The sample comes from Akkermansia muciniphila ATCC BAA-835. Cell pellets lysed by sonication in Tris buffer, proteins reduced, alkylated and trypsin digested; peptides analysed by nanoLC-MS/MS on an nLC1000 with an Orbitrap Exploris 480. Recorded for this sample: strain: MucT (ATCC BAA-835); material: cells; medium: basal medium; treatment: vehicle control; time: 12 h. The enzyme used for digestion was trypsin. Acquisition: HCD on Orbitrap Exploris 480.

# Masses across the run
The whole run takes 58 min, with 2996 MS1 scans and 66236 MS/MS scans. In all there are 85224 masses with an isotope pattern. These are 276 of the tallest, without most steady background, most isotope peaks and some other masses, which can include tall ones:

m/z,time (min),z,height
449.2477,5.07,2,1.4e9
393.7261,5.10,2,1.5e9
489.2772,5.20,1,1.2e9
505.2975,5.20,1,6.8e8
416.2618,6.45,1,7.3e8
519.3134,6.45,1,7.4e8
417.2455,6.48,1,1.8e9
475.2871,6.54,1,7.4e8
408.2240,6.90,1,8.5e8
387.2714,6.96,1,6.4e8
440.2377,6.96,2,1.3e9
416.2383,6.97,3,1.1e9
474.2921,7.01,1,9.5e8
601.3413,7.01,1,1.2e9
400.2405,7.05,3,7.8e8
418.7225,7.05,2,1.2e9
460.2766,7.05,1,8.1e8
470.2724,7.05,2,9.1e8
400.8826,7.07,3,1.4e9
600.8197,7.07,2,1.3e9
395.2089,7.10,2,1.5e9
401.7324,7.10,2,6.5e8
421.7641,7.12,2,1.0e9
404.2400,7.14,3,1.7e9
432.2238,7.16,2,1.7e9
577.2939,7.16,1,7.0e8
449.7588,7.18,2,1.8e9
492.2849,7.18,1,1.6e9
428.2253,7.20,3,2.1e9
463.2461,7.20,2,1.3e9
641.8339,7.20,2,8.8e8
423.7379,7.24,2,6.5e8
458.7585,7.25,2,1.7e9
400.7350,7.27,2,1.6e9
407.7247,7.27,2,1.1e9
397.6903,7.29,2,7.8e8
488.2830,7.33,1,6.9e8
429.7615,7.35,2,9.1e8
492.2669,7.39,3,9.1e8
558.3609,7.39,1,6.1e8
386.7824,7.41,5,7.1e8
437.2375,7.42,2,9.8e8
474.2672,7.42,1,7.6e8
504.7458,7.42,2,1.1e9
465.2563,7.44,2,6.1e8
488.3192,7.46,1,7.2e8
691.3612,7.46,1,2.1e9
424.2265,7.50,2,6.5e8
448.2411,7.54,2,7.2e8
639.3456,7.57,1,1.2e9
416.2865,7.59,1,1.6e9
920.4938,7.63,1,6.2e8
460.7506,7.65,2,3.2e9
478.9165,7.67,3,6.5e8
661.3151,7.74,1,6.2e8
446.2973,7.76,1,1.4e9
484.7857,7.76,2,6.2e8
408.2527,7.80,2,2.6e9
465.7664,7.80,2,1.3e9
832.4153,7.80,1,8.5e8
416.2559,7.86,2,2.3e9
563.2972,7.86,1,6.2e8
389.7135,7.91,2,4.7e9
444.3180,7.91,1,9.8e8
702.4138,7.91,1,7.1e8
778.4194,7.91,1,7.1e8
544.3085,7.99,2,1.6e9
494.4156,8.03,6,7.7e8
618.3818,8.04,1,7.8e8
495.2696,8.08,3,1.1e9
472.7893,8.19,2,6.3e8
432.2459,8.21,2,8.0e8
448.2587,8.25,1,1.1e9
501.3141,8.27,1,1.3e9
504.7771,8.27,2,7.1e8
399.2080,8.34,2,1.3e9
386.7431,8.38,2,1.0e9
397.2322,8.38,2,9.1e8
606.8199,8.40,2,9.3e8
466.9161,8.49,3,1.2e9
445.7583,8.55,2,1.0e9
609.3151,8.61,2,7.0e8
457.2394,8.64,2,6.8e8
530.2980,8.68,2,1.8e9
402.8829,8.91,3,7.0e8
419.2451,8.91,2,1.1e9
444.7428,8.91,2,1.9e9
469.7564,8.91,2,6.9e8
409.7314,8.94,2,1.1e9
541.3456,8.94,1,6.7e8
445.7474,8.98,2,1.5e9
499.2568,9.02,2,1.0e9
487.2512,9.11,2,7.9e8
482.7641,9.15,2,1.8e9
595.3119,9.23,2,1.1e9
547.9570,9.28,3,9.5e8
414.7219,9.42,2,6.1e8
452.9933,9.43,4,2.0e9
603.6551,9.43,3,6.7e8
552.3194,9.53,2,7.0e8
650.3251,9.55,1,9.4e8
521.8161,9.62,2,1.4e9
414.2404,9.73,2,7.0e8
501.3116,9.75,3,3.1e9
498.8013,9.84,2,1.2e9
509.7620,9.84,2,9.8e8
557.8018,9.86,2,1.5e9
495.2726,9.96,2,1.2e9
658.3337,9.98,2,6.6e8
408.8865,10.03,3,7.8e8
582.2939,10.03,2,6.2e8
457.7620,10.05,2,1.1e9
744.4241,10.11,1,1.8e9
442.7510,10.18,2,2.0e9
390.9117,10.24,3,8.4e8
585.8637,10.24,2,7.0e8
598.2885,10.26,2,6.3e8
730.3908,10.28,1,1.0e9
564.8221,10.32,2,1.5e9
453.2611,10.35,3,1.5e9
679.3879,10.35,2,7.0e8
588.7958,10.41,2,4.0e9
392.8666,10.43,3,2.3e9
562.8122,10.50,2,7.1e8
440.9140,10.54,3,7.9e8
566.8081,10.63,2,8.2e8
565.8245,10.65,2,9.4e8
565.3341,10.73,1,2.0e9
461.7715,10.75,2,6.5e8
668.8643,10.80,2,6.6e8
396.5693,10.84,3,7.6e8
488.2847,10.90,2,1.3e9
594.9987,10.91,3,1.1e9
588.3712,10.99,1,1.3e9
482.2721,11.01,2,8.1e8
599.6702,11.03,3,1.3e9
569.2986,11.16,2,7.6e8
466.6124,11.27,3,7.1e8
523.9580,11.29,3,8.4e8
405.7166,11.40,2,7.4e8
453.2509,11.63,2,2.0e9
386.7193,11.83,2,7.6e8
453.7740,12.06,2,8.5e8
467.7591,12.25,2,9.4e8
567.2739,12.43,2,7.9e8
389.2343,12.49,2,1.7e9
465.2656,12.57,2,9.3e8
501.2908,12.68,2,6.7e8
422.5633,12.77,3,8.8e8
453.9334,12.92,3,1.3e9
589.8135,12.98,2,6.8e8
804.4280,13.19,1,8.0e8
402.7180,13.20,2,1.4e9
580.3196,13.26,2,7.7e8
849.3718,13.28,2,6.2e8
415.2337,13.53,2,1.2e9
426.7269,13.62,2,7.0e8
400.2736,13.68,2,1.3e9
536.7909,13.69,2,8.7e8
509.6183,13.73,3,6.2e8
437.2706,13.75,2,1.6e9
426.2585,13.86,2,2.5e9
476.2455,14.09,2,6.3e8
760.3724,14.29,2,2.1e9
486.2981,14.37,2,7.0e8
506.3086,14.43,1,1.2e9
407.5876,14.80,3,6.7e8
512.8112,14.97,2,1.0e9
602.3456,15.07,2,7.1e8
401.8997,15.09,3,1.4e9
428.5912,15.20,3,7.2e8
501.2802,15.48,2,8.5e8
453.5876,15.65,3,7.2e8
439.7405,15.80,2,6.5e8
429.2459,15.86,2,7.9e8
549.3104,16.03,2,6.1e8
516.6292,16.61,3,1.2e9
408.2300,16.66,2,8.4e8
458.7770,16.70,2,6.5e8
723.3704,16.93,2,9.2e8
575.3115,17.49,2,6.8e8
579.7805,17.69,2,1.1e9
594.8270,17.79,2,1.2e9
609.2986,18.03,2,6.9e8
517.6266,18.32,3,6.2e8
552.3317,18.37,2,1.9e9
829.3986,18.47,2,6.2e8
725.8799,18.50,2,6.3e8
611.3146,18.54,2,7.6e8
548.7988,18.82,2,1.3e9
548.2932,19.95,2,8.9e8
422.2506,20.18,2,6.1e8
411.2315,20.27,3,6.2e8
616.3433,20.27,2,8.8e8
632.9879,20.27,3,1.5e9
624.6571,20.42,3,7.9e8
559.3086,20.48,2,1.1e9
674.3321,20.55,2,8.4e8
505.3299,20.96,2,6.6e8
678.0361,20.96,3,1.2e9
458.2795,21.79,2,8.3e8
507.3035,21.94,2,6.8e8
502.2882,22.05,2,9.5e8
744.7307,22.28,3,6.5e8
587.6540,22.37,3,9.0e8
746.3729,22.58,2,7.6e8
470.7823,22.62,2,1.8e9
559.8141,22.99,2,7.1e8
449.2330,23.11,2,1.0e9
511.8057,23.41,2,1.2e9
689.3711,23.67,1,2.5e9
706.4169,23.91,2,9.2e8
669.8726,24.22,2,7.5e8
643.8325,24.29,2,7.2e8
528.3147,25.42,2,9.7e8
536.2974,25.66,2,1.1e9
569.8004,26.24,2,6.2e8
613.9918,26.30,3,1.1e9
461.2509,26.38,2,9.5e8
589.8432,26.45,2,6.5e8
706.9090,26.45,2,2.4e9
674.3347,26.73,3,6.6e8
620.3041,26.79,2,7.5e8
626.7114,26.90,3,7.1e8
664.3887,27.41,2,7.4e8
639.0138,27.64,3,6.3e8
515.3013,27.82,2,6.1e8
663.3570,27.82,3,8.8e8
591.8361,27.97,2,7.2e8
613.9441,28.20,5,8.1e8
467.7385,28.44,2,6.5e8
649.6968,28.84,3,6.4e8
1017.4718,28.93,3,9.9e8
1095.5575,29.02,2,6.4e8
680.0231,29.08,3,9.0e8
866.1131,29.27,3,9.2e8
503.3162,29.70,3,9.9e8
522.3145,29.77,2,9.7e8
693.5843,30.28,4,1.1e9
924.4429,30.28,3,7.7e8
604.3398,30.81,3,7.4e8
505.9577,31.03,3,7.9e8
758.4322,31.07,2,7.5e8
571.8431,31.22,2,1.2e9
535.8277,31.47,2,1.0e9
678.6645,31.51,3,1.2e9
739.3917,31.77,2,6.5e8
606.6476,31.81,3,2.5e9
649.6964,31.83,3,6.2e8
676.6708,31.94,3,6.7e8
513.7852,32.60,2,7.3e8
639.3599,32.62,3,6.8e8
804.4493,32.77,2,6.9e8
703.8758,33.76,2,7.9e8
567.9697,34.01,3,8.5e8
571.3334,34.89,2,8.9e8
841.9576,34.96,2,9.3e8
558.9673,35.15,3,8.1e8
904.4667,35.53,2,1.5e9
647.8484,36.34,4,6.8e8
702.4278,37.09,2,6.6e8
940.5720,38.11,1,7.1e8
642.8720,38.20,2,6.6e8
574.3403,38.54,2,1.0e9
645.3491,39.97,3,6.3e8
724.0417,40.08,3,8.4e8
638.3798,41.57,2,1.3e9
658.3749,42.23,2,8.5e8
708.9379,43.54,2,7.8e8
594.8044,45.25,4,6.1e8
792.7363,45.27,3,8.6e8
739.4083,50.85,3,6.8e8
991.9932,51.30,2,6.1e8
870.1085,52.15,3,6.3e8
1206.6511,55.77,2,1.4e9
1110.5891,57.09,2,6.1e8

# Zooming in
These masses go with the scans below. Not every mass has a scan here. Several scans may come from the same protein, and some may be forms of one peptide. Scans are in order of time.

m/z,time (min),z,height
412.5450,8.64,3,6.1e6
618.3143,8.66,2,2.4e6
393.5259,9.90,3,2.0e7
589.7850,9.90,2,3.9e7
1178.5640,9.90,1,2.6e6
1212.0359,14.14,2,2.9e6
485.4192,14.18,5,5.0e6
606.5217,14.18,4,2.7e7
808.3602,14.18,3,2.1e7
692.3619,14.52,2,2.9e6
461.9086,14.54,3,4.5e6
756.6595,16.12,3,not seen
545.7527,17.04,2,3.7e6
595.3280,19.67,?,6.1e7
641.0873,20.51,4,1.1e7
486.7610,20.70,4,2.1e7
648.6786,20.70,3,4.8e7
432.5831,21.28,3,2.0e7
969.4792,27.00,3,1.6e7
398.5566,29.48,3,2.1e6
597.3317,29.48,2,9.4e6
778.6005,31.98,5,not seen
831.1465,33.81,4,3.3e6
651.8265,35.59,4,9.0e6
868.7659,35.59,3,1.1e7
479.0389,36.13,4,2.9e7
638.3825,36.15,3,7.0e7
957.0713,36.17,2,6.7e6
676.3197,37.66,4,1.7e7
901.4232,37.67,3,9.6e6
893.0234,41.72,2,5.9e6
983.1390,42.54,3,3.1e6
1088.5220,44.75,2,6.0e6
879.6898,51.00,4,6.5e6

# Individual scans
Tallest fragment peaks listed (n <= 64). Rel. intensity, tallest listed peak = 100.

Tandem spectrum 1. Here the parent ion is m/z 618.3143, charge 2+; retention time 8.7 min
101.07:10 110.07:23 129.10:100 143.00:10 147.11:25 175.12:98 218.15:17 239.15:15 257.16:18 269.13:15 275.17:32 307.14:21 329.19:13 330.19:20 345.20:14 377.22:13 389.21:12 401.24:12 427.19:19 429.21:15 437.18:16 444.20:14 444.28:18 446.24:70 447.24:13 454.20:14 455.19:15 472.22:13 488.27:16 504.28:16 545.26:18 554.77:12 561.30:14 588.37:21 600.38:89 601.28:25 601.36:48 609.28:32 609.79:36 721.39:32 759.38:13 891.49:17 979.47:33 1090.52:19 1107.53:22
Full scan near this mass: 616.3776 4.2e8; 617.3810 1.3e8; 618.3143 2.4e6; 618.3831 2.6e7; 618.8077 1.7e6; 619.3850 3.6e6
Annotation:
- y1 +K, 147.11
- y3 +CG, 307.14
- y4 +H, 444.20
- y7 +TTI, 759.38
- y9 +GY, 979.47
- y10 +Q, 1107.53
- b2 +KQ, 257.16
- b10^2, 545.26
- y1-18, 129.10
- y10-17, 1090.52
- b2-18, 239.15
- p-17^2, 609.79
- imm(Q), 101.07
- imm(H), 110.07
Interpretation: KQGYTTIHCGK [very high]
Protein: Sulfatase (Amuc_1755, B2UML7)

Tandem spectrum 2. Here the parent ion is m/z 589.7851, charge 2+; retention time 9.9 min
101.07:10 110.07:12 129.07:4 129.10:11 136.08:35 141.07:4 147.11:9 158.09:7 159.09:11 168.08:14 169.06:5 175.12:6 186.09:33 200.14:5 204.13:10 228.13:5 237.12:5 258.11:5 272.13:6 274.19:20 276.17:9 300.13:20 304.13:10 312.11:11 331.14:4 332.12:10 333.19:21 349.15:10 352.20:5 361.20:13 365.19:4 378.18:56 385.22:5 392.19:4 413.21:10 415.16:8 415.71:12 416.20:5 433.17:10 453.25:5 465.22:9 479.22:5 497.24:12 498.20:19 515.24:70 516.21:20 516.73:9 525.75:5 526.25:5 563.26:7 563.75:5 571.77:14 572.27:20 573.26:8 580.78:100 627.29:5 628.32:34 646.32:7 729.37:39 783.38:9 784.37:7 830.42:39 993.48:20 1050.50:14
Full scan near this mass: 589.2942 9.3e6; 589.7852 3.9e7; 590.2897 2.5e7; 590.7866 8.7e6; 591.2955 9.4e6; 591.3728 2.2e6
Annotation:
- y1 +K, 147.11
- y2 +G, 204.13
- y3 +C(pam), 378.18
- y4 +H, 515.24
- y5 +I, 628.32
- y6 +T, 729.37
- y6^2, 365.19
- y7 +T, 830.42
- y7^2, 415.71
- y8 +Y, 993.48
- y9 +G, 1050.50
- y9^2, 525.75
- b2 +QG, 186.09
- b3 +Y, 349.15
- b9^2, 516.73
- y1-18, 129.10
- b2-18, 168.08
- b2-17, 169.06
- b3-18, 331.14
- b3-17, 332.12
- b4-17, 433.17
- b6-18, 646.32
- b7-18, 783.38
- b7-17, 784.37
- b7-18^2, 392.19
- b8-18^2, 479.22
- a1, 101.07
- a2, 158.09
- p-18^2, 580.78
- int(HC(pam)), 312.11
- int(TIH), 352.20
- int(TTIH), 453.25
- int(TIHC(pam)), 526.25
- imm(H), 110.07
- imm(Y), 136.08
Interpretation: QGYTTIHC(pam)GK [high]
Protein: Sulfatase (Amuc_1755, B2UML7)

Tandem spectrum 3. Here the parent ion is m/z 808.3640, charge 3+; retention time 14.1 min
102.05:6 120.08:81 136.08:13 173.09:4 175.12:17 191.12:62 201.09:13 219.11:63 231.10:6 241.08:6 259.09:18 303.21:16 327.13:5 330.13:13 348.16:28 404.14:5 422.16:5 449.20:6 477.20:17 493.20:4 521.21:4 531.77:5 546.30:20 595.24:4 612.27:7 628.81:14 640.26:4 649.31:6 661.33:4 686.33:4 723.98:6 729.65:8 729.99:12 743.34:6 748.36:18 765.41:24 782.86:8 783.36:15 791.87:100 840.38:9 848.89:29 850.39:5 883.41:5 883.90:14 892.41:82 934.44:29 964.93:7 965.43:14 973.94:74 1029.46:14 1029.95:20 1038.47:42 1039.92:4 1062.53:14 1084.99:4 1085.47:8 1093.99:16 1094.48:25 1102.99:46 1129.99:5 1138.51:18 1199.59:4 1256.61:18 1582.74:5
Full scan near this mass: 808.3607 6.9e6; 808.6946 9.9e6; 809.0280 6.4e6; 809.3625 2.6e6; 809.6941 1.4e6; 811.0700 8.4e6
Annotation:
- y1 +R, 175.12
- y2 +K, 303.21
- y4 +NE, 546.30
- y5 +D, 661.33
- y6 +S, 748.36
- y7 +W, 934.44
- y8 +K, 1062.53
- y8^2, 531.77
- y9 +H, 1199.59
- y10 +G, 1256.61
- y10^2, 628.81
- y12^2 +ND, 743.34
- y13 +P, 1582.74
- y13^2, 791.87
- y14^2 +N, 848.89
- y15^2 +S, 892.41
- y16^2 +Y, 973.94
- y17^2 +E, 1038.47
- y18^2 +E, 1102.99
- y19^2 +A, 1138.51
- b2 +FA, 219.11
- b3 +E, 348.16
- b4 +E, 477.20
- b5 +Y, 640.26
- y13-18^2, 782.86
- y13-17^2, 783.36
- y14-17^2, 840.38
- y15-18^2, 883.41
- y15-17^2, 883.90
- y16-18^2, 964.93
- y16-17^2, 965.43
- y17-18^2, 1029.46
- y17-17^2, 1029.95
- y18-17^2, 1094.48
- y19-17^2, 1129.99
- a2, 191.12
- a4, 449.20
- a5, 612.27
- int(AE-28), 173.09
- int(AE), 201.09
- int(EE-28), 231.10
- int(EE-18), 241.08
- int(EE), 259.09
- int(PND), 327.13
- int(AEE), 330.13
- int(EEY-18), 404.14
- int(EEY), 422.16
- int(PNDGH), 521.21
- int(PNDGHK), 649.31
- imm(E), 102.05
- imm(F), 120.08
- imm(Y), 136.08
Interpretation: FAEEYSNPNDGHKWSDNEKR [very high]
Protein: Sulfatase (Amuc_1755, B2UML7)

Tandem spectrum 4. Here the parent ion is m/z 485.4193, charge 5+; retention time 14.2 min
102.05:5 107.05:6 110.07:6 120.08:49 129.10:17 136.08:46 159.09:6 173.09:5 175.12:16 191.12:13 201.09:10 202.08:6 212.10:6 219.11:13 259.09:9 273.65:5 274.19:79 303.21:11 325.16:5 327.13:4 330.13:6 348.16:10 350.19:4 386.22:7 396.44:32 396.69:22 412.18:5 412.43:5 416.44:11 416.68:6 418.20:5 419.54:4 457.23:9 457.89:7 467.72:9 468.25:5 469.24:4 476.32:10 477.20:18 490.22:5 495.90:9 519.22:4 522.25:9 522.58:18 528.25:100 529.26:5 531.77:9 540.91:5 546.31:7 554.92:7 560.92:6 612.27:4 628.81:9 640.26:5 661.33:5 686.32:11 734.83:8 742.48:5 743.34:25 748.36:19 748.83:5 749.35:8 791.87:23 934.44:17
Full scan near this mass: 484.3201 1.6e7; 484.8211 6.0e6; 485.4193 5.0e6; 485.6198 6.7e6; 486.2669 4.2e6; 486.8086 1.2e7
The same neutral mass as scan 3, at another charge and at about the same time. Shared peaks include scan 3's y2, y5, y6, y7, y8^2, y10^2, y12^2 and y13^2.
Annotation:
- y1 +R, 175.12
- y2 +K, 303.21
- y4^2 +NE, 273.65
- y5 +D, 661.33
- y6 +S, 748.36
- y7 +W, 934.44
- y7^2, 467.72
- y8^2 +K, 531.77
- y10^2 +GH, 628.81
- y10^3, 419.54
- y11^2 +D, 686.32
- y11^3, 457.89
- y12^2 +N, 743.34
- y12^3, 495.90
- y13^2 +P, 791.87
- y13^3, 528.25
- b2 +FA, 219.11
- b3 +E, 348.16
- b4 +E, 477.20
- b5 +Y, 640.26
- y12-17^2, 734.83
- a2, 191.12
- a5, 612.27
- int(AE-28), 173.09
- int(AE), 201.09
- int(SN), 202.08
- int(NP), 212.10
- int(EE), 259.09
- int(PND), 327.13
- int(AEE), 330.13
- imm(E), 102.05
- imm(H), 110.07
- imm(F), 120.08
- imm(Y), 136.08
- imm(W), 159.09
Interpretation: FAEEYSNPNDGHKWSDNEKR [very high]
Protein: Sulfatase (Amuc_1755, B2UML7)

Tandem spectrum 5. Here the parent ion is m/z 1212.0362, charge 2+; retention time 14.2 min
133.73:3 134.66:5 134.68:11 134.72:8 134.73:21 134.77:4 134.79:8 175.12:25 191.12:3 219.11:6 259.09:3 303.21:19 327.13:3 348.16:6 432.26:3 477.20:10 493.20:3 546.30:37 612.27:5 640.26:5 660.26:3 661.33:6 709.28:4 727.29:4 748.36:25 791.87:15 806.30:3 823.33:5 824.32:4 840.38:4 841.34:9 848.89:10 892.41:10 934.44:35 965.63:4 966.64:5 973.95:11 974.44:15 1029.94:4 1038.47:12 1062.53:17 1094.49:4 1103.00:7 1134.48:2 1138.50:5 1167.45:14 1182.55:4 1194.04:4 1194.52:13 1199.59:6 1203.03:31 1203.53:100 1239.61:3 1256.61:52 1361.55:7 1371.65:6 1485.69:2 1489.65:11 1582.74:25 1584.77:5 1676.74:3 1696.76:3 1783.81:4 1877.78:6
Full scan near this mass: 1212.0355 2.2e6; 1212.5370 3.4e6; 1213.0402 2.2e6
Same neutral mass as scan 4, at another charge and at about the same time. The peaks in common include that scan's b4, b5, y1, y2, y5, y6, y7 and y13^2.
Annotation:
- y1 +R, 175.12
- y2 +K, 303.21
- y3 +E, 432.26
- y4 +N, 546.30
- y5 +D, 661.33
- y6 +S, 748.36
- y7 +W, 934.44
- y8 +K, 1062.53
- y9 +H, 1199.59
- y10 +G, 1256.61
- y11 +D, 1371.65
- y12 +N, 1485.69
- y13 +P, 1582.74
- y13^2, 791.87
- y14 +N, 1696.76
- y14^2, 848.89
- y15 +S, 1783.81
- y15^2, 892.41
- y16^2 +Y, 973.95
- y17^2 +E, 1038.47
- y18^2 +E, 1103.00
- y19^2 +A, 1138.50
- b2 +FA, 219.11
- b3 +E, 348.16
- b4 +E, 477.20
- b5 +Y, 640.26
- b6 +S, 727.29
- b7 +N, 841.34
- b10 +PND, 1167.45
- b12 +GH, 1361.55
- b13 +K, 1489.65
- b16 +WSD, 1877.78
- y9-17, 1182.55
- y10-17, 1239.61
- y14-17^2, 840.38
- y17-17^2, 1029.94
- y18-17^2, 1094.49
- b6-18, 709.28
- b7-18, 823.33
- b7-17, 824.32
- a2, 191.12
- a5, 612.27
- p-18^2, 1203.03
- p-17^2, 1203.53
- int(EE), 259.09
- int(PND), 327.13
- y16^2 isotope, 974.44
Interpretation: FAEEYSNPNDGHKWSDNEKR [very high]
Protein: Sulfatase (Amuc_1755, B2UML7)

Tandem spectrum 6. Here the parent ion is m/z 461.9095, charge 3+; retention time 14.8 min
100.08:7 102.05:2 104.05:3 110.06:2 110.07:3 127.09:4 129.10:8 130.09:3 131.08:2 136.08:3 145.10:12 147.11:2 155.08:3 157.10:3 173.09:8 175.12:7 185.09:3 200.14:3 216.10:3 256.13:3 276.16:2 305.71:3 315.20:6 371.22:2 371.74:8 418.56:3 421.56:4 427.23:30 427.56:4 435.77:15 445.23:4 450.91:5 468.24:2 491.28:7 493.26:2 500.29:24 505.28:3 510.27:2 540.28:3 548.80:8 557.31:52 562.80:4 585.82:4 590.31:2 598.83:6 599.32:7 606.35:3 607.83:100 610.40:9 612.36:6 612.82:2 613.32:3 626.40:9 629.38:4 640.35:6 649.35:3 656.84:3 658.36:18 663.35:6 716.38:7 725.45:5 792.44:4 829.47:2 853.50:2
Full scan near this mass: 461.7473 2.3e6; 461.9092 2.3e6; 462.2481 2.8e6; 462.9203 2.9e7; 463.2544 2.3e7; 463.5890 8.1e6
Annotation:
- y1 +K, 147.11
- y2 +E, 276.16
- y6, 716.38
- y7 +L, 829.47
- y11^2, 613.32
- y12^2 +S, 656.84
- b3 +ASG, 216.10
- y1-18, 129.10
- y1-17, 130.09
- a2, 131.08
- imm(E), 102.05
- imm(H), 110.07
Interpretation: ASGTTHLPLTEEK [high]
Protein: Sulfatase (Amuc_1755, B2UML7)

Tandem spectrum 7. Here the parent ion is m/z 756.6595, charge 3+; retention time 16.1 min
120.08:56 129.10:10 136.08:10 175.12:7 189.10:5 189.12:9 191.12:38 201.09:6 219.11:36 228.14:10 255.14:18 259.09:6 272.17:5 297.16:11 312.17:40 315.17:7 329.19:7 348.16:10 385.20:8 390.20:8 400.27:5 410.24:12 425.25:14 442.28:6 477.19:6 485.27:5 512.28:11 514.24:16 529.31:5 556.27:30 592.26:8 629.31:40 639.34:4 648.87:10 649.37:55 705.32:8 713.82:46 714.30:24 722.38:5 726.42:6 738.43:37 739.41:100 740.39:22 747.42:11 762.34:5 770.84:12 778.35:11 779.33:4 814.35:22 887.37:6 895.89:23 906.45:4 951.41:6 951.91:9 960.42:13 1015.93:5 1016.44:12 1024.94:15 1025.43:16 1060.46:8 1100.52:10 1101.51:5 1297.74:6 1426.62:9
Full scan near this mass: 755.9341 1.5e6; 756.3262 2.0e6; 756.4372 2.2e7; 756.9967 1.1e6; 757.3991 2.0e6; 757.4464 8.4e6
Annotation:
- y3 +NEK, 390.20
- y5 +SD, 592.26
- y6 +W, 778.35
- y7 +K, 906.45
- y9 +GH, 1100.52
- y12 +PND, 1426.62
- y12^2, 713.82
- y13^2 +N, 770.84
- y14^2 +S, 814.35
- y15^2 +Y, 895.89
- y16^2 +E, 960.42
- y17^2 +E, 1024.94
- y18^2 +A, 1060.46
- b2 +FA, 219.11
- b3 +E, 348.16
- b4 +E, 477.19
- y1-18, 129.10
- y12-17^2, 705.32
- y13-17^2, 762.34
- y15-17^2, 887.37
- y16-18^2, 951.41
- y16-17^2, 951.91
- y17-18^2, 1015.93
- y17-17^2, 1016.44
- a2, 191.12
- imm(F), 120.08
- imm(Y), 136.08
Interpretation: FAEEYSNPNDGHKWSDNEK isolated at M+1 [very high]
Protein: Sulfatase (Amuc_1755, B2UML7)

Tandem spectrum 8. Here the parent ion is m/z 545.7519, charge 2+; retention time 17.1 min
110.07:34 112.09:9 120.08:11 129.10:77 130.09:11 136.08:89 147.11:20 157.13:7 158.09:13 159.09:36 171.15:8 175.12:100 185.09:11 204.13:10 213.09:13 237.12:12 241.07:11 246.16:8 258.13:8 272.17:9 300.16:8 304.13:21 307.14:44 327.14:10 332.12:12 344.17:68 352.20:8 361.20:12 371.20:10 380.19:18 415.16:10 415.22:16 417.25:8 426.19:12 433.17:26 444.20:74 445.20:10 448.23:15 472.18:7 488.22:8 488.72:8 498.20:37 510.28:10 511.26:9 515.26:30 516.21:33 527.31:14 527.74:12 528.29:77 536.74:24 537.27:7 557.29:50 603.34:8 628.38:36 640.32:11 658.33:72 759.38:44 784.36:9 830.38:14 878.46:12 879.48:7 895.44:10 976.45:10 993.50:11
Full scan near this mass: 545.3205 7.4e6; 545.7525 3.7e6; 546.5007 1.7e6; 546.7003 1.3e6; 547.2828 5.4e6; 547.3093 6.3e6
Relative to scan 1, this peptide measures about 145.12 Da lighter. The peaks in common include that scan's y1, y3, y4 and y7.
Annotation:
- y1 +K, 147.11
- y2 +G, 204.13
- y3 +C, 307.14
- y4 +H, 444.20
- y5 +I, 557.29
- y6 +T, 658.33
- y7 +T, 759.38
- y7^2, 380.19
- b3 +(pyro)-QGY, 332.12
- b4 +T, 433.17
- b7 +TIH, 784.36
- y1-18, 129.10
- y1-17, 130.09
- y4-18, 426.19
- y6-18, 640.32
- b4-18, 415.16
- b5-18, 516.21
- a3, 304.13
- p-18^2, 536.74
- int(HC), 241.07
- int(TIH), 352.20
- imm(H), 110.07
- imm(Y), 136.08
Interpretation: (pyro)-QGYTTIHCGK [very high]
Protein: Sulfatase (Amuc_1755, B2UML7)

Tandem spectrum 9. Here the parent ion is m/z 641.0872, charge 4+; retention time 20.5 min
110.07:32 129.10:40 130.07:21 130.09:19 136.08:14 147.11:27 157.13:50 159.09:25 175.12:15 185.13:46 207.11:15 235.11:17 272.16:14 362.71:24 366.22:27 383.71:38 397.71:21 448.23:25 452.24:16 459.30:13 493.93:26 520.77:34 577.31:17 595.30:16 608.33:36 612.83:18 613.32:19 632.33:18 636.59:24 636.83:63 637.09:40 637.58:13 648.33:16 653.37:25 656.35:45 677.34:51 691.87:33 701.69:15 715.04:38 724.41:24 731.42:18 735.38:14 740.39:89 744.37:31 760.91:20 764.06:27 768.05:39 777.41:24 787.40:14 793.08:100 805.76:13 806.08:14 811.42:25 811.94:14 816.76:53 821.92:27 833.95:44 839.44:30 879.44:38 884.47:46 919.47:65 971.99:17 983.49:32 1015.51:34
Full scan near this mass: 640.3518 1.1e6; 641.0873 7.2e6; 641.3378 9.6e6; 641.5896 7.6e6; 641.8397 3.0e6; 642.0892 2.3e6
Annotation:
- y1 +K, 147.11
- y4 +QAL, 459.30
- y6 +GH, 653.37
- y7 +A, 724.41
- y7^2, 362.71
- y8 +D, 839.44
- y14^2, 777.41
- y15^2 +L, 833.95
- y16^2 +T, 884.47
- b5, 608.33
- b6^2 +W, 397.71
- b7^2 +T, 448.23
- b12^2, 760.91
- b13^2 +T, 811.42
- b15^2 +TD, 919.47
- b15^3, 613.32
- b17^2 +AG, 983.49
- b18^3 +H, 701.69
- b19^3 +Q, 744.37
- b20^3 +A, 768.05
- b21^3 +L, 805.76
- y1-18, 129.10
- y1-17, 130.09
- p-18^4, 636.59
- p-17^4, 636.83
- int(AL-28), 157.13
- int(AL), 185.13
- imm(H), 110.07
- imm(W), 159.09
- p-17^4 isotope, 637.09
Interpretation: HRVTNWTLLRDQTTDAGHQALK [very high]
Protein: Sulfatase (Amuc_1755, B2UML7)

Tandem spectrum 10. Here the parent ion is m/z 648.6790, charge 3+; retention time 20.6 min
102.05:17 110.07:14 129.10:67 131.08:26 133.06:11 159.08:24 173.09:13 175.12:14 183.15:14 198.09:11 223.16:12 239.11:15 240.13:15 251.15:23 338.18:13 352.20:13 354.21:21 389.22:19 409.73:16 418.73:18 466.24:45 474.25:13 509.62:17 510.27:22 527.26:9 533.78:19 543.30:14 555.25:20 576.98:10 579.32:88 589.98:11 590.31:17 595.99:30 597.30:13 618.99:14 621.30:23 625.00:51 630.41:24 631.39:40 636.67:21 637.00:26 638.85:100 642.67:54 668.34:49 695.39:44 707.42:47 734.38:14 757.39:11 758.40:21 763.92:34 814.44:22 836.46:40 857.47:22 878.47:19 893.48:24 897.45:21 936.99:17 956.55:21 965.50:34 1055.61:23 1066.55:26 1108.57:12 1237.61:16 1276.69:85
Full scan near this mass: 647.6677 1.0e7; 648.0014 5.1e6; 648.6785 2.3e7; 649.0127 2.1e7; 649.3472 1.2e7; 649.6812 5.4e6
Compared with scan 6, this peptide measures about 560.31 Da heavier. Moved by the same mass, divided by the ion's charge: scan 6's y1 to 707.42 (y5 here), y2 to 836.46 (y6 here), y6 to 1276.69 (y10 here), y11^2 to 893.48 (y15^2 here), y12^2 to 936.99 (y16^2 here).
Annotation:
- y1 +R, 175.12
- y2 +Y, 338.18
- y3 +Q, 466.24
- y4 +I, 579.32
- y5 +K, 707.42
- y5^2, 354.21
- y6 +E, 836.46
- y6^2, 418.73
- y7 +E, 965.50
- y8 +T, 1066.55
- y8^2, 533.78
- y10 +PL, 1276.69
- y10^2, 638.85
- y11^2 +L, 695.39
- y12^2 +H, 763.92
- y13^2 +T, 814.44
- y14^3 +T, 576.98
- y15^2 +G, 893.48
- y15^3, 595.99
- y16^2 +S, 936.99
- y16^3, 625.00
- b2 +AS, 159.08
- b6, 555.25
- b7 +L, 668.34
- b9 +PL, 878.47
- b11 +TE, 1108.57
- b12 +E, 1237.61
- y6-18^2, 409.73
- y7-18^2, 474.25
- b3-18, 198.09
- a2, 131.08
- a6, 527.26
- p-18^3, 642.67
- int(HL-28), 223.16
- int(TH), 239.11
- int(HL), 251.15
- int(THL), 352.20
- imm(E), 102.05
- imm(H), 110.07
Interpretation: ASGTTHLPLTEEKIQYR [very high]
Protein: Sulfatase (Amuc_1755, B2UML7)

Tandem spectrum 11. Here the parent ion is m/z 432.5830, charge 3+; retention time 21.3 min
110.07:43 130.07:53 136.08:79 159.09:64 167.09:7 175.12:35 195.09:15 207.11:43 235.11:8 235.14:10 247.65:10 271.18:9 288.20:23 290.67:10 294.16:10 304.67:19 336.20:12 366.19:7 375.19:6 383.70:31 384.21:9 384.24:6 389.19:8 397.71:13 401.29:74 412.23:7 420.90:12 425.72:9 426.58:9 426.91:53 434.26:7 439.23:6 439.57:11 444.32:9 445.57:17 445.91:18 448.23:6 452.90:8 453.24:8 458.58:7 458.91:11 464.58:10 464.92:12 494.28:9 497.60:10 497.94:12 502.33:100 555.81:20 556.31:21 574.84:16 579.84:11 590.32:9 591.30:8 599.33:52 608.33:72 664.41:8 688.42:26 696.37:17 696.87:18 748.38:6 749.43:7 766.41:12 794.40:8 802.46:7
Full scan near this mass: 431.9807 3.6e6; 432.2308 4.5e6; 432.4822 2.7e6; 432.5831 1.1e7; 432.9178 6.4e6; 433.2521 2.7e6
Compared with scan 9, the neutral mass is about 1265.59 Da lighter. Shared peaks include scan 9's b5, b6^2 and b7^2.
Annotation:
- y1 +R, 175.12
- y2 +L, 288.20
- y3 +L, 401.29
- y4 +T, 502.33
- y5 +W, 688.42
- y6 +N, 802.46
- y9^2 +RVT, 579.84
- b4, 494.28
- b4^2, 247.65
- b5 +N, 608.33
- b5^2, 304.67
- b6 +W, 794.40
- b6^2, 397.71
- b7^2 +T, 448.23
- y2-17, 271.18
- y5-17^2, 336.20
- b5-18, 590.32
- b5-17, 591.30
- b6-17^2, 389.19
- b7-18^2, 439.23
- a6, 766.41
- p-18^3, 426.58
- p-17^3, 426.91
- imm(H), 110.07
- imm(W), 159.09
Interpretation: HRVTNWTLLR [very high]
Protein: Sulfatase (Amuc_1755, B2UML7)

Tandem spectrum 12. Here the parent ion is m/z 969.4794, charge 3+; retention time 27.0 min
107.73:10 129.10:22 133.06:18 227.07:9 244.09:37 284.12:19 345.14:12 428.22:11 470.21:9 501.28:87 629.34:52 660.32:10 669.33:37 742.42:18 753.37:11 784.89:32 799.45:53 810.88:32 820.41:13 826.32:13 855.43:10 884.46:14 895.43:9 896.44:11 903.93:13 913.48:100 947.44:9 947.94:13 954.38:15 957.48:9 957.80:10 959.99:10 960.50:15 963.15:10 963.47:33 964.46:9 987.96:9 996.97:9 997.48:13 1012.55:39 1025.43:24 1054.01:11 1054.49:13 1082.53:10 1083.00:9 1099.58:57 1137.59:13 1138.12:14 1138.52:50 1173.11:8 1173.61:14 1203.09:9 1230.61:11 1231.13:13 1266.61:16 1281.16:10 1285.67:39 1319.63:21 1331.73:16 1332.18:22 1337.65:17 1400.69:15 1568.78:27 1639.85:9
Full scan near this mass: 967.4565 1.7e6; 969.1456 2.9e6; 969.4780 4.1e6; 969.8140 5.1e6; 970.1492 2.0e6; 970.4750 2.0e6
Annotation:
- y5, 501.28
- y6 +Q, 629.34
- y7 +I, 742.42
- y8 +G, 799.45
- y9 +N, 913.48
- y10 +V, 1012.55
- y11 +S, 1099.58
- y12 +W, 1285.67
- y13 +D, 1400.69
- y15 +PA, 1568.78
- y15^2, 784.89
- y16^2 +A, 820.41
- y17^2 +K, 884.46
- y22^2, 1137.59
- y23^2 +A, 1173.11
- y24^2 +D, 1230.61
- y25^2 +T, 1281.16
- b2 +DQ, 244.09
- b3 +T, 345.14
- b8, 826.32
- b9 +Q, 954.38
- b10 +A, 1025.43
- b11 +L, 1138.52
- b12 +K, 1266.61
- b13 +A, 1337.65
- b13^2, 669.33
- b15^2 +PA, 753.37
- b16^2 +D, 810.88
- b17^2 +W, 903.93
- b18^2 +S, 947.44
- b19^2 +V, 996.97
- b20^2 +N, 1054.01
- b23^2 +GIQ, 1203.09
- b2-17, 227.07
- b13-18, 1319.63
- b13-18^2, 660.32
- b19-18^2, 987.96
- p-18^3, 963.15
- p-17^3, 963.47
- int(PAD), 284.12
- int(PADW), 470.21
- b18^2 isotope, 947.94
- b19^2 isotope, 997.48
- y23^2 isotope, 1173.61
Interpretation: DQTTDAGHQALKAPADWSVNGIQPAGTR isolated at M+1 [very high]
Protein: Sulfatase (Amuc_1755, B2UML7)

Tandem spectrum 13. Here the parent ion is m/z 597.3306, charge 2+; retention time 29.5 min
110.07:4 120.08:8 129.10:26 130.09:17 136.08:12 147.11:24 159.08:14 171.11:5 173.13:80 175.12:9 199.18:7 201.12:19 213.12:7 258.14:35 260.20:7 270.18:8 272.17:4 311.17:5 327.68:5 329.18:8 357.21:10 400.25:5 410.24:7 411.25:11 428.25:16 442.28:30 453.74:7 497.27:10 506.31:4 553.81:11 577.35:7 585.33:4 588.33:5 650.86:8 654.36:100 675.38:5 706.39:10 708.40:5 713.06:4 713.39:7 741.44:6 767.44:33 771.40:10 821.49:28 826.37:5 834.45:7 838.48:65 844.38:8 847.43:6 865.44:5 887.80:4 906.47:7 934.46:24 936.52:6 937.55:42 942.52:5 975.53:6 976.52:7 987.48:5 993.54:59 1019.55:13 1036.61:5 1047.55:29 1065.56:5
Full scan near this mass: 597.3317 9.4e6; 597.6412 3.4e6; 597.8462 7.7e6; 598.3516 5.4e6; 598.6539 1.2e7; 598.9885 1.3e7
Annotation:
- y1 +K, 147.11
- y2 +L, 260.20
- y5 +REY, 708.40
- y6 +I, 821.49
- y6^2, 411.25
- y7 +D, 936.52
- y8 +G, 993.54
- y8^2, 497.27
- y9^2 +L, 553.81
- b2 +SL, 201.12
- b3 +G, 258.14
- b7, 771.40
- b8 +Y, 934.46
- b9 +L, 1047.55
- y1-18, 129.10
- y1-17, 130.09
- y8-18, 975.53
- y8-17, 976.52
- a2, 173.13
- a8, 906.47
- a9, 1019.55
- p-18^2, 588.33
- int(LG), 171.11
- imm(Y), 136.08
Interpretation: SLGDIREYLK [very high]
Protein: Sulfatase (Amuc_1755, B2UML7)
Probably co-isolated: RVDAEDGTLQEAIAFR (3+), giving y1 175.12, y4 506.31, y5 577.35, y6 706.39, y7 834.45, b8 844.38

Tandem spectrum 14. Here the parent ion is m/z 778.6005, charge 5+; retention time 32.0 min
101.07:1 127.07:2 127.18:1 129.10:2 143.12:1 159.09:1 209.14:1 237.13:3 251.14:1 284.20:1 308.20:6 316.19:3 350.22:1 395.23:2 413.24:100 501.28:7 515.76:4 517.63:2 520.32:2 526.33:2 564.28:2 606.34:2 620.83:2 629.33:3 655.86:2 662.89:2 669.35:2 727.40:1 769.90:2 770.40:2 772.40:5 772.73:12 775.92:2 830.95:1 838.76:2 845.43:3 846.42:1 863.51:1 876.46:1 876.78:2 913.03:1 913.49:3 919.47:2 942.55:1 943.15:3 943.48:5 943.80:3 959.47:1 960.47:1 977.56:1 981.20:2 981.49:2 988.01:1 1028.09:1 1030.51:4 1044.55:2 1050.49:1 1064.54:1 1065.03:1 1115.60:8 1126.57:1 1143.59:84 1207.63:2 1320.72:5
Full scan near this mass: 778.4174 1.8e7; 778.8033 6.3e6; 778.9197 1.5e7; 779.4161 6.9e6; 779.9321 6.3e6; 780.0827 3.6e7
Annotation:
- y5, 501.28
- y5^2, 251.14
- y6 +Q, 629.33
- y9 +NGI, 913.49
- b11-18^2, 655.86
- b17-18^2, 960.47
- imm(Q), 101.07
- imm(W), 159.09
Interpretation: VTNWTLLRDQTTDAGHQALKAPADWSVNGIQPAGTR [low]
Protein: Sulfatase (Amuc_1755, B2UML7), if the peptide is right
Probably co-isolated: GQAFRDAVNALPPLS (2+), giving y3 316.19, y4 413.24, y5 526.33, b8 845.43, b9 959.47, b10 1030.51, b11 1143.59

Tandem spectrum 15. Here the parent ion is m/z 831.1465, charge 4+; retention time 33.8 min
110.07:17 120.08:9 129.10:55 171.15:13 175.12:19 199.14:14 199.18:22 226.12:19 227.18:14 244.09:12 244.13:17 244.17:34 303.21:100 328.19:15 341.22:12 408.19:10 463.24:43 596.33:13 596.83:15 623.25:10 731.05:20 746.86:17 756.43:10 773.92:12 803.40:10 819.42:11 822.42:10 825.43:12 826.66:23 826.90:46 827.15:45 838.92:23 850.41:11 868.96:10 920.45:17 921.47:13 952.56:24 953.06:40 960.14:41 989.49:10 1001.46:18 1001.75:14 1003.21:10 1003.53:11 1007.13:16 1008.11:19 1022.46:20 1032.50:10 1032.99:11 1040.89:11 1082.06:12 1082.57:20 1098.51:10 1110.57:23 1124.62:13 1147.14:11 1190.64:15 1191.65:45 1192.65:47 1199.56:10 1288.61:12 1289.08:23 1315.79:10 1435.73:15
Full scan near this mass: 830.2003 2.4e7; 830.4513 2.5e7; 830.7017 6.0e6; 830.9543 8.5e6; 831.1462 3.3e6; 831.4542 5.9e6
Annotation:
- y1 +R, 175.12
- y2 +K, 303.21
- y7^2, 463.24
- y12^2, 746.86
- y13^2 +I, 803.40
- y14^2 +A, 838.92
- y15^2 +Y, 920.45
- y17^2 +SH, 1032.50
- y23^3, 960.14
- b25^3, 1007.13
- p-17^4, 826.90
- int(PFY), 408.19
- imm(H), 110.07
- imm(F), 120.08
- p-17^4 isotope, 827.15
Interpretation: EADKPFYLYMSHYAIHAPFDMRGYDKR [high]
Protein: Sulfatase (Amuc_1755, B2UML7)

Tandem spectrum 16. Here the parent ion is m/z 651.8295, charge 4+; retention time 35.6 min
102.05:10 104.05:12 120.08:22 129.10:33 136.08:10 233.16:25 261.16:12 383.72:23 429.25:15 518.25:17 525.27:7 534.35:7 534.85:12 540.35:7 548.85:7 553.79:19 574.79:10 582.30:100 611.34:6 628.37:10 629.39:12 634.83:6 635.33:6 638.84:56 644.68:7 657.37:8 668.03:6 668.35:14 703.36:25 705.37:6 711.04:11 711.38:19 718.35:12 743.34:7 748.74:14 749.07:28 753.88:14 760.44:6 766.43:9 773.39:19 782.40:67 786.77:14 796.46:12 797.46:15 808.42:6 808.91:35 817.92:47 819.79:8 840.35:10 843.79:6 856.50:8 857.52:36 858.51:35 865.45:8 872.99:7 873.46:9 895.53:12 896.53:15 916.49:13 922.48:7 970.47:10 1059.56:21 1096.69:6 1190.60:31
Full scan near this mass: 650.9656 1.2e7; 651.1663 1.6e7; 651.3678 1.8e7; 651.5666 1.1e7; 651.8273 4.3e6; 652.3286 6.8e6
Annotation:
- y6, 766.43
- y6^2, 383.72
- y9^2 +PAD, 525.27
- y10^2 +G, 553.79
- y11^2 +G, 582.30
- y12^2 +I, 638.84
- y13^2 +E, 703.36
- y14^2 +T, 753.88
- y15^2 +G, 782.40
- y16^2 +A, 817.92
- b2 +LF, 261.16
- b6, 743.34
- b8 +NI, 970.47
- y1-18, 129.10
- y15-18^2, 773.39
- y16-18^2, 808.91
- y17-18^2, 865.45
- y18-18^2, 922.48
- a2, 233.16
- imm(E), 102.05
- imm(F), 120.08
- imm(Y), 136.08
Interpretation: LFGFDYNIAGTEIGGPADYRGSRK [high]
Protein: Sulfatase (Amuc_1755, B2UML7)

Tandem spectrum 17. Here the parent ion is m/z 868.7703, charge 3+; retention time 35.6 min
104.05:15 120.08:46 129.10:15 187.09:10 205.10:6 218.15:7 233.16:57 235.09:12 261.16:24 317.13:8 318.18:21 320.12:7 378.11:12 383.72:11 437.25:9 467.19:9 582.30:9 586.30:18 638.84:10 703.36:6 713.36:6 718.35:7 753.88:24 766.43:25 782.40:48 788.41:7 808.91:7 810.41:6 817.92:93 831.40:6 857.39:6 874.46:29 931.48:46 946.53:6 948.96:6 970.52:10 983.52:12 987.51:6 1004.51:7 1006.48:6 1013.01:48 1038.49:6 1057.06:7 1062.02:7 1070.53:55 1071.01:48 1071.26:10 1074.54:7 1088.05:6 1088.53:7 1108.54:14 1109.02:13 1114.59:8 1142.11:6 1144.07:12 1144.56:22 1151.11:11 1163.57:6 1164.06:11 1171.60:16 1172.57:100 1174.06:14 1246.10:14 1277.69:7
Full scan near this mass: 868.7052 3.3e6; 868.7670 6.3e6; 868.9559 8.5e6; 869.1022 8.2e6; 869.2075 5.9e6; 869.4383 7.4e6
Same neutral mass as scan 16, in a different charge state and at about the same time. Recurring here: that scan's b2, y6, y6^2, y11^2, y12^2, y13^2, y15^2 and y16^2.
Annotation:
- y6, 766.43
- y6^2, 383.72
- y11^2, 582.30
- y12^2 +I, 638.84
- y13^2 +E, 703.36
- y15^2 +GT, 782.40
- y16^2 +A, 817.92
- y17^2 +I, 874.46
- y18^2 +N, 931.48
- y19^2 +Y, 1013.01
- y20^2 +D, 1070.53
- y21^2 +F, 1144.07
- y22^2 +G, 1172.57
- y23^2 +F, 1246.10
- b2 +LF, 261.16
- b3 +G, 318.18
- b7, 857.39
- y1-18, 129.10
- y16-18^2, 808.91
- y19-17^2, 1004.51
- y20-17^2, 1062.02
- y22-17^2, 1164.06
- b20-17^2, 1071.01
- a2, 233.16
- int(FG), 205.10
- int(GFD), 320.12
- int(FGFD), 467.19
- imm(F), 120.08
- y21^2 isotope, 1144.56
Interpretation: LFGFDYNIAGTEIGGPADYRGSRK [very high]
Protein: Sulfatase (Amuc_1755, B2UML7)
Probably co-isolated: MMDWAGVKGLAAKFPVRGANLSPSAQNDLEVAK (4+), giving y2 218.15, b3 378.11, y7 788.41, y9 987.51, y10 1074.54, y11 1171.60

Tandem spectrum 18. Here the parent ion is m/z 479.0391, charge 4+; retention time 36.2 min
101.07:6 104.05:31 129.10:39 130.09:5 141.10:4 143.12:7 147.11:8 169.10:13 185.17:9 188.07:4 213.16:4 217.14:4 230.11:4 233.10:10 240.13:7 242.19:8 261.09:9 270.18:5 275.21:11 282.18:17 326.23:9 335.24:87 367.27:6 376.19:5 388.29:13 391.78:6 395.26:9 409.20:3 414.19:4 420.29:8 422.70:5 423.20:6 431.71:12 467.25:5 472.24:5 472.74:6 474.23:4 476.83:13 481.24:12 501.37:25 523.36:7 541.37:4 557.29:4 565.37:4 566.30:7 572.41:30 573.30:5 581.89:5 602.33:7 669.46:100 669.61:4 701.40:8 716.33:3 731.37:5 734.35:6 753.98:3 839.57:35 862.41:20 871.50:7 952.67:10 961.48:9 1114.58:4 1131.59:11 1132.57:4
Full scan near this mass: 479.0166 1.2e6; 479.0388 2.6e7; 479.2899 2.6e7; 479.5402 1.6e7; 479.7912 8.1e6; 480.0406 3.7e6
Annotation:
- y1 +K, 147.11
- y2 +K, 275.21
- y3 +L, 388.29
- y4 +L, 501.37
- y5 +A, 572.41
- y6 +P, 669.46
- y6^2, 335.24
- y7^2 +L, 391.78
- y8 +G, 839.57
- y8^2, 420.29
- y9^2 +L, 476.83
- b2 +ME, 261.09
- b6, 734.35
- b7 +Q, 862.41
- b7^2, 431.71
- b8 +V, 961.48
- b8^2, 481.24
- b10 +LG, 1131.59
- b10^2, 566.30
- y1-18, 129.10
- y1-17, 130.09
- y11-17^2, 581.89
- y14-18^2, 753.98
- b7-18^2, 422.70
- b7-17^2, 423.20
- b8-18^2, 472.24
- b10-18^2, 557.29
- a2, 233.10
- int(PA-28), 141.10
- int(PA), 169.10
- int(VL-28), 185.17
- int(VL), 213.16
- int(TQ), 230.11
- int(LK), 242.19
- int(VLG), 270.18
- int(LPA), 282.18
- int(LPAL), 395.26
- int(PFTQ), 474.23
- int(PALLK), 523.36
- int(PFTQV), 573.30
- imm(Q), 101.07
- imm(M), 104.05
Interpretation: MEKPFTQVLGLPALLKK [very high]
Protein: Sulfatase (Amuc_1755, B2UML7)

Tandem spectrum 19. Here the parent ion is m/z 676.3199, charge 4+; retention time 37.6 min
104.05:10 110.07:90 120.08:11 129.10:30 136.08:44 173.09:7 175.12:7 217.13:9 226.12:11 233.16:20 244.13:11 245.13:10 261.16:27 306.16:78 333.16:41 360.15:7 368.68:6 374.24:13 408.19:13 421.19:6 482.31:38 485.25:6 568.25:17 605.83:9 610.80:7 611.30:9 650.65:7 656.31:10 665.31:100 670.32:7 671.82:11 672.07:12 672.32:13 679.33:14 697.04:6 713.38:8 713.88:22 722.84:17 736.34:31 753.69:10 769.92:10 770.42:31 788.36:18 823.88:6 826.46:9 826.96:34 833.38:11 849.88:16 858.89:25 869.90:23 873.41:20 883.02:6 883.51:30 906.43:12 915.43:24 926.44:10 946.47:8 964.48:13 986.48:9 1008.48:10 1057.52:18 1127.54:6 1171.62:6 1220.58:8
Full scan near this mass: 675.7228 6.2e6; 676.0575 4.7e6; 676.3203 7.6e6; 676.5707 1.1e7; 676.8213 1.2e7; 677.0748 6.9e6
Relative to scan 15, the neutral mass is about 619.31 Da lighter. Shared peaks include that scan's y1. Shifted by that mass, divided by the ion's charge: scan 15's y15^2 to 610.80 (y10^2 here), y17^2 to 722.84 (y12^2 here), y23^3 to 753.69 (y18^3 here).
Annotation:
- y1 +R, 175.12
- y2 +M, 306.16
- y3 +D, 421.19
- y4 +F, 568.25
- y5 +P, 665.31
- y5^2, 333.16
- y6 +A, 736.34
- y6^2, 368.68
- y7 +H, 873.41
- y8 +I, 986.48
- y9 +A, 1057.52
- y10 +Y, 1220.58
- y10^2, 610.80
- y11^2 +H, 679.33
- y12^2 +S, 722.84
- y13^2 +M, 788.36
- y14^2 +Y, 869.90
- y15^2 +L, 926.44
- y16^3 +Y, 672.32
- y18^3 +PF, 753.69
- b8, 964.48
- b9 +Y, 1127.54
- b14^2, 858.89
- b15^2 +I, 915.43
- b16^3 +H, 656.31
- b6-18, 670.32
- b7-18, 833.38
- b8-18, 946.47
- b14-18^2, 849.88
- b15-18^2, 906.43
- a2, 173.09
- p-18^4, 671.82
- p-17^4, 672.07
- int(PF-28), 217.13
- int(DK), 244.13
- int(PF), 245.13
- int(PFD), 360.15
- int(PFY), 408.19
- int(HYAI), 485.25
- imm(M), 104.05
- imm(H), 110.07
- imm(F), 120.08
- imm(Y), 136.08
- y10^2 isotope, 611.30
Interpretation: EADKPFYLYMSHYAIHAPFDMR [very high]
Protein: Sulfatase (Amuc_1755, B2UML7)

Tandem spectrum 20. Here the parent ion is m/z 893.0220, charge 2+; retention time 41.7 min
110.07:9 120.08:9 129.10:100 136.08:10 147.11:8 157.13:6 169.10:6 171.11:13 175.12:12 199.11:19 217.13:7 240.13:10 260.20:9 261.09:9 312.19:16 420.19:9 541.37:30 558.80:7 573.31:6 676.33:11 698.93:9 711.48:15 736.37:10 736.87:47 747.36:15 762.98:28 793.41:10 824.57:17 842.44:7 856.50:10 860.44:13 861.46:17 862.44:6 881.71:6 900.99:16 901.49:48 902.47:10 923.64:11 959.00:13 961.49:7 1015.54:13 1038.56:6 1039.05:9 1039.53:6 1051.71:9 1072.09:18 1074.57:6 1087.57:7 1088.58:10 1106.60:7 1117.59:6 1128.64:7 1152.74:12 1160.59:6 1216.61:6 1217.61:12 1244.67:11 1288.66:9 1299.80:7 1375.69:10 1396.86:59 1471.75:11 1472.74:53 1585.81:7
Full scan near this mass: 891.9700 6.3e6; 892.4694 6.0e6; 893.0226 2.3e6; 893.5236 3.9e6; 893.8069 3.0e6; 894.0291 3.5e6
Compared with scan 18, this peptide measures about 128.10 Da lighter. Recurring here: that scan's b2, b8 and y1. Moved by the same mass: that scan's y3 to 260.20 (y2 here), y6 to 541.37 (y5 here), y8 to 711.48 (y7 here).
Annotation:
- y1 +K, 147.11
- y2 +L, 260.20
- y5 +PAL, 541.37
- y7 +GL, 711.48
- y8 +L, 824.57
- y9 +V, 923.64
- y11 +TQ, 1152.74
- y12 +F, 1299.80
- y13 +P, 1396.86
- y13^2, 698.93
- y14^2 +K, 762.98
- b2 +ME, 261.09
- b8, 961.49
- b9 +L, 1074.57
- b11 +GL, 1244.67
- y1-18, 129.10
- int(PFTQV), 573.31
- imm(F), 120.08
Interpretation: MEKPFTQVLGLPALLK [very high]
Protein: Sulfatase (Amuc_1755, B2UML7)
Probably co-isolated: TPLPSAENLLAGLDESR (2+), giving y1 175.12, b2 199.11, b3 312.19, y6 676.33, y7 747.36, y8 860.44, y11 1216.61

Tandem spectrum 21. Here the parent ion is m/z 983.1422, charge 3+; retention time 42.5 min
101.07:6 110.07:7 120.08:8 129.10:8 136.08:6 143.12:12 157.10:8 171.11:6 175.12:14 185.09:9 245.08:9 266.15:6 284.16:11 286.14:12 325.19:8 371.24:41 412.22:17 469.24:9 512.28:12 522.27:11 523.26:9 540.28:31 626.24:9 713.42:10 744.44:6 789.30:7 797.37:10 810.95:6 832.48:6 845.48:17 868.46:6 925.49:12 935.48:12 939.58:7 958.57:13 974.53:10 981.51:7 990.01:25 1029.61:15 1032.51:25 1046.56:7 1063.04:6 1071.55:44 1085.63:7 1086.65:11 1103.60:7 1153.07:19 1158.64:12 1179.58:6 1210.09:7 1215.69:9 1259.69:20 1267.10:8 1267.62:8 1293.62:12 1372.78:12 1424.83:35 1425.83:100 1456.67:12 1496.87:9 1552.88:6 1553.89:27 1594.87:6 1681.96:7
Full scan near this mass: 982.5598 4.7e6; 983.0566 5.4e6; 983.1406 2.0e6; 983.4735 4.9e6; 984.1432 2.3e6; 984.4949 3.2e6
Annotation:
- y1 +R, 175.12
- y6, 744.44
- y7 +T, 845.48
- y8 +L, 958.57
- y9 +A, 1029.61
- y10 +E, 1158.64
- y11 +T, 1259.69
- y12 +L, 1372.78
- y14^2 +TF, 810.95
- y15^2 +D, 868.46
- y16^2 +N, 925.49
- y17^2 +E, 990.01
- y18^2 +Y, 1071.55
- y19^2 +Y, 1153.07
- y20^2 +N, 1210.09
- b2 +GL, 171.11
- b3 +D, 286.14
- y18-17^2, 1063.04
- b6-17, 626.24
- b7-17, 789.30
- a2, 143.12
- imm(Q), 101.07
- imm(F), 120.08
- imm(Y), 136.08
Interpretation: GLDENNYYENDTFLTEALTQEALKR [very high]
Protein: Sulfatase (Amuc_1755, B2UML7)
Probably co-isolated: SPVQGAPLEFQLNLVPVR (2+), giving b2 185.09, b3 284.16, y3 371.24, b4 412.22, b5 469.24, b6 540.28, y12 1424.83, y14 1552.88

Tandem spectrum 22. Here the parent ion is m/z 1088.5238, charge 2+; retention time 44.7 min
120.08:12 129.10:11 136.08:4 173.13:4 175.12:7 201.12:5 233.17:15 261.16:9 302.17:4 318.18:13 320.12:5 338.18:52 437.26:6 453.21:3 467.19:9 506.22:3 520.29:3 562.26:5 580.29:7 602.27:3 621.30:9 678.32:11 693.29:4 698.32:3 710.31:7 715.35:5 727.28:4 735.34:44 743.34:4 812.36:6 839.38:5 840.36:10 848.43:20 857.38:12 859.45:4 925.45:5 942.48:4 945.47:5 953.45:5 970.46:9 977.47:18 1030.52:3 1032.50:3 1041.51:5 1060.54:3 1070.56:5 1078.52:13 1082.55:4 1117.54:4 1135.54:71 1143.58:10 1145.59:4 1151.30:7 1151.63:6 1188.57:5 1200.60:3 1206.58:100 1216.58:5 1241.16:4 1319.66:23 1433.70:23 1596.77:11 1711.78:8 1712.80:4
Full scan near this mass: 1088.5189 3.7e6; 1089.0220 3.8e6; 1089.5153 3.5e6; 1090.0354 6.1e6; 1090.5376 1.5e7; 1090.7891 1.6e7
Compared with scan 16, the neutral mass is about 428.26 Da lighter. Recurring here: that scan's b2, b6 and b8. Moved by the same mass: that scan's y6 to 338.18 (y2 here).
Annotation:
- y1 +R, 175.12
- y2 +Y, 338.18
- y3 +D, 453.21
- y5 +PA, 621.30
- y6 +G, 678.32
- y7 +G, 735.34
- y8 +I, 848.43
- y9 +E, 977.47
- y10 +T, 1078.52
- y11 +G, 1135.54
- y12 +A, 1206.58
- y13 +I, 1319.66
- y14 +N, 1433.70
- y15 +Y, 1596.77
- y16 +D, 1711.78
- b2 +LF, 261.16
- b3 +G, 318.18
- b6 +FDY, 743.34
- b7 +N, 857.38
- b8 +I, 970.46
- y11-18, 1117.54
- y12-18, 1188.57
- b5-18, 562.26
- b7-17, 840.36
- b8-17, 953.45
- a2, 233.17
- a8, 942.48
- int(GFD), 320.12
- int(FGFD), 467.19
- int(DYNI), 506.22
- imm(F), 120.08
- imm(Y), 136.08
Interpretation: LFGFDYNIAGTEIGGPADYR [very high]
Protein: Sulfatase (Amuc_1755, B2UML7)

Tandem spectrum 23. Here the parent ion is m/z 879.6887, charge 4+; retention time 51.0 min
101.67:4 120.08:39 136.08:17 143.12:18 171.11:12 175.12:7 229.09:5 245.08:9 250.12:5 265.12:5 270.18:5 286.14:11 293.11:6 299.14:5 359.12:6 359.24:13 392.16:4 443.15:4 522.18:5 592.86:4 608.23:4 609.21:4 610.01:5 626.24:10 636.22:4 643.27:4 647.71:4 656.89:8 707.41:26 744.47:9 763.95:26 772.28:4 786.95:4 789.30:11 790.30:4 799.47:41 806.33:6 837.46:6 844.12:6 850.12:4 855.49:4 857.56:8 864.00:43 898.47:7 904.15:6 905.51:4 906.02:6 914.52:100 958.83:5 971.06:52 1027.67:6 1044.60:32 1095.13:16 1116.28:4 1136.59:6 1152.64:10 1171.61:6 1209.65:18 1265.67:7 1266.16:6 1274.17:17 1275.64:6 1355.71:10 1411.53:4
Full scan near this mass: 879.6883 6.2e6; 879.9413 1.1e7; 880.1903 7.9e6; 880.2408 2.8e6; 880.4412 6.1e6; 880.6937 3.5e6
Compared with scan 21, the neutral mass is about 568.32 Da heavier. Recurring here: that scan's b2, b3 and y1. Moved by the same mass, divided by the ion's charge: scan 21's y14^2 to 1095.13 (y19^2 here), y15^2 to 1152.64 (y20^2 here), y16^2 to 1209.65 (y21^2 here), y17^2 to 1274.17 (y22^2 here), y18^2 to 1355.71 (y23^2 here).
Annotation:
- y1 +R, 175.12
- y3 +AI, 359.24
- y10^2, 592.86
- y11^2 +Q, 656.89
- y12^2 +T, 707.41
- y13^2 +L, 763.95
- y14^2 +A, 799.47
- y15^2 +E, 864.00
- y16^2 +T, 914.52
- y16^3, 610.01
- y17^2 +L, 971.06
- y17^3, 647.71
- y18^2 +F, 1044.60
- y19^2 +T, 1095.13
- y20^2 +D, 1152.64
- y21^2 +N, 1209.65
- y22^2 +E, 1274.17
- y23^2 +Y, 1355.71
- y23^3, 904.15
- b2 +GL, 171.11
- b3 +D, 286.14
- b6 +ENN, 643.27
- b7 +Y, 806.33
- y16-18^2, 905.51
- y22-17^2, 1265.67
- b6-17, 626.24
- b7-17, 789.30
- b12-17, 1411.53
- a2, 143.12
- int(NN), 229.09
- int(DE), 245.08
- int(YE-28), 265.12
- int(YE), 293.11
- int(DEN), 359.12
- int(NNY), 392.16
- int(YEND), 522.18
- imm(F), 120.08
- imm(Y), 136.08
- y16-18^2 isotope, 906.02
Interpretation: GLDENNYYENDTFLTEALTQEALKRLDAIR [very high]
Protein: Sulfatase (Amuc_1755, B2UML7)

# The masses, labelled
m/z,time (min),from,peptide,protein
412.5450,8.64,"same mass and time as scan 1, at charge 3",KQGYTTIHCGK,Sulfatase (B2UML7)
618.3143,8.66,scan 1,KQGYTTIHCGK,Sulfatase (B2UML7)
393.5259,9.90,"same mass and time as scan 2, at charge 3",QGYTTIHC(pam)GK,Sulfatase (B2UML7)
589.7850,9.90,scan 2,QGYTTIHC(pam)GK,Sulfatase (B2UML7)
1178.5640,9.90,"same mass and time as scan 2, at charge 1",QGYTTIHC(pam)GK,Sulfatase (B2UML7)
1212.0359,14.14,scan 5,FAEEYSNPNDGHKWSDNEKR,Sulfatase (B2UML7)
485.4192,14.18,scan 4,FAEEYSNPNDGHKWSDNEKR,Sulfatase (B2UML7)
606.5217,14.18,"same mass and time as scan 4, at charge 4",FAEEYSNPNDGHKWSDNEKR,Sulfatase (B2UML7)
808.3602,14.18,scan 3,FAEEYSNPNDGHKWSDNEKR,Sulfatase (B2UML7)
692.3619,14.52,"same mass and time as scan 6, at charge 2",ASGTTHLPLTEEK,Sulfatase (B2UML7)
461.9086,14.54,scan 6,ASGTTHLPLTEEK,Sulfatase (B2UML7)
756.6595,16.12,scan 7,FAEEYSNPNDGHKWSDNEK isolated at M+1,Sulfatase (B2UML7)
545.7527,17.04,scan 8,(pyro)-QGYTTIHCGK,Sulfatase (B2UML7)
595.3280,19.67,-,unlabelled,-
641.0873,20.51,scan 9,HRVTNWTLLRDQTTDAGHQALK,Sulfatase (B2UML7)
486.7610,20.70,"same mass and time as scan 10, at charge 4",ASGTTHLPLTEEKIQYR,Sulfatase (B2UML7)
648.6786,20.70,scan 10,ASGTTHLPLTEEKIQYR,Sulfatase (B2UML7)
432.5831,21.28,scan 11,HRVTNWTLLR,Sulfatase (B2UML7)
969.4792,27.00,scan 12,DQTTDAGHQALKAPADWSVNGIQPAGTR isolated at M+1,Sulfatase (B2UML7)
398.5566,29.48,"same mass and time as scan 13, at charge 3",SLGDIREYLK,Sulfatase (B2UML7)
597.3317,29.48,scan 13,SLGDIREYLK,Sulfatase (B2UML7)
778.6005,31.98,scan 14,VTNWTLLRDQTTDAGHQALKAPADWSVNGIQPAGTR (uncertain),"Sulfatase (B2UML7), if the peptide is right"
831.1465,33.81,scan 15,EADKPFYLYMSHYAIHAPFDMRGYDKR,Sulfatase (B2UML7)
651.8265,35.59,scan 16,LFGFDYNIAGTEIGGPADYRGSRK,Sulfatase (B2UML7)
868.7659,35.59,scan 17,LFGFDYNIAGTEIGGPADYRGSRK,Sulfatase (B2UML7)
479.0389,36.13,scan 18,MEKPFTQVLGLPALLKK,Sulfatase (B2UML7)
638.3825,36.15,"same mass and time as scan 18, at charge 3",MEKPFTQVLGLPALLKK,Sulfatase (B2UML7)
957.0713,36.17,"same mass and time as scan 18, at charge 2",MEKPFTQVLGLPALLKK,Sulfatase (B2UML7)
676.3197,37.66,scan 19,EADKPFYLYMSHYAIHAPFDMR,Sulfatase (B2UML7)
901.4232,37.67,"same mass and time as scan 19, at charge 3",EADKPFYLYMSHYAIHAPFDMR,Sulfatase (B2UML7)
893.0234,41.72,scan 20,MEKPFTQVLGLPALLK,Sulfatase (B2UML7)
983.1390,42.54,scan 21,GLDENNYYENDTFLTEALTQEALKR,Sulfatase (B2UML7)
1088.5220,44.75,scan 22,LFGFDYNIAGTEIGGPADYR,Sulfatase (B2UML7)
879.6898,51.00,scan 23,GLDENNYYENDTFLTEALTQEALKRLDAIR,Sulfatase (B2UML7)

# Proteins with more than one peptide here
- Scans 1, 2, 3, 4, 5, 6, 7, 8, 9, 10, 11, 12, 13, 15, 16, 17, 18, 19, 20, 21, 22 and 23: 18 peptides of Sulfatase (Amuc_1755, B2UML7). These scans cover residues 113-194, 209-232, 242-271, 276-322 and 333-342 of its 562 residues. Scan 14 may belong here too.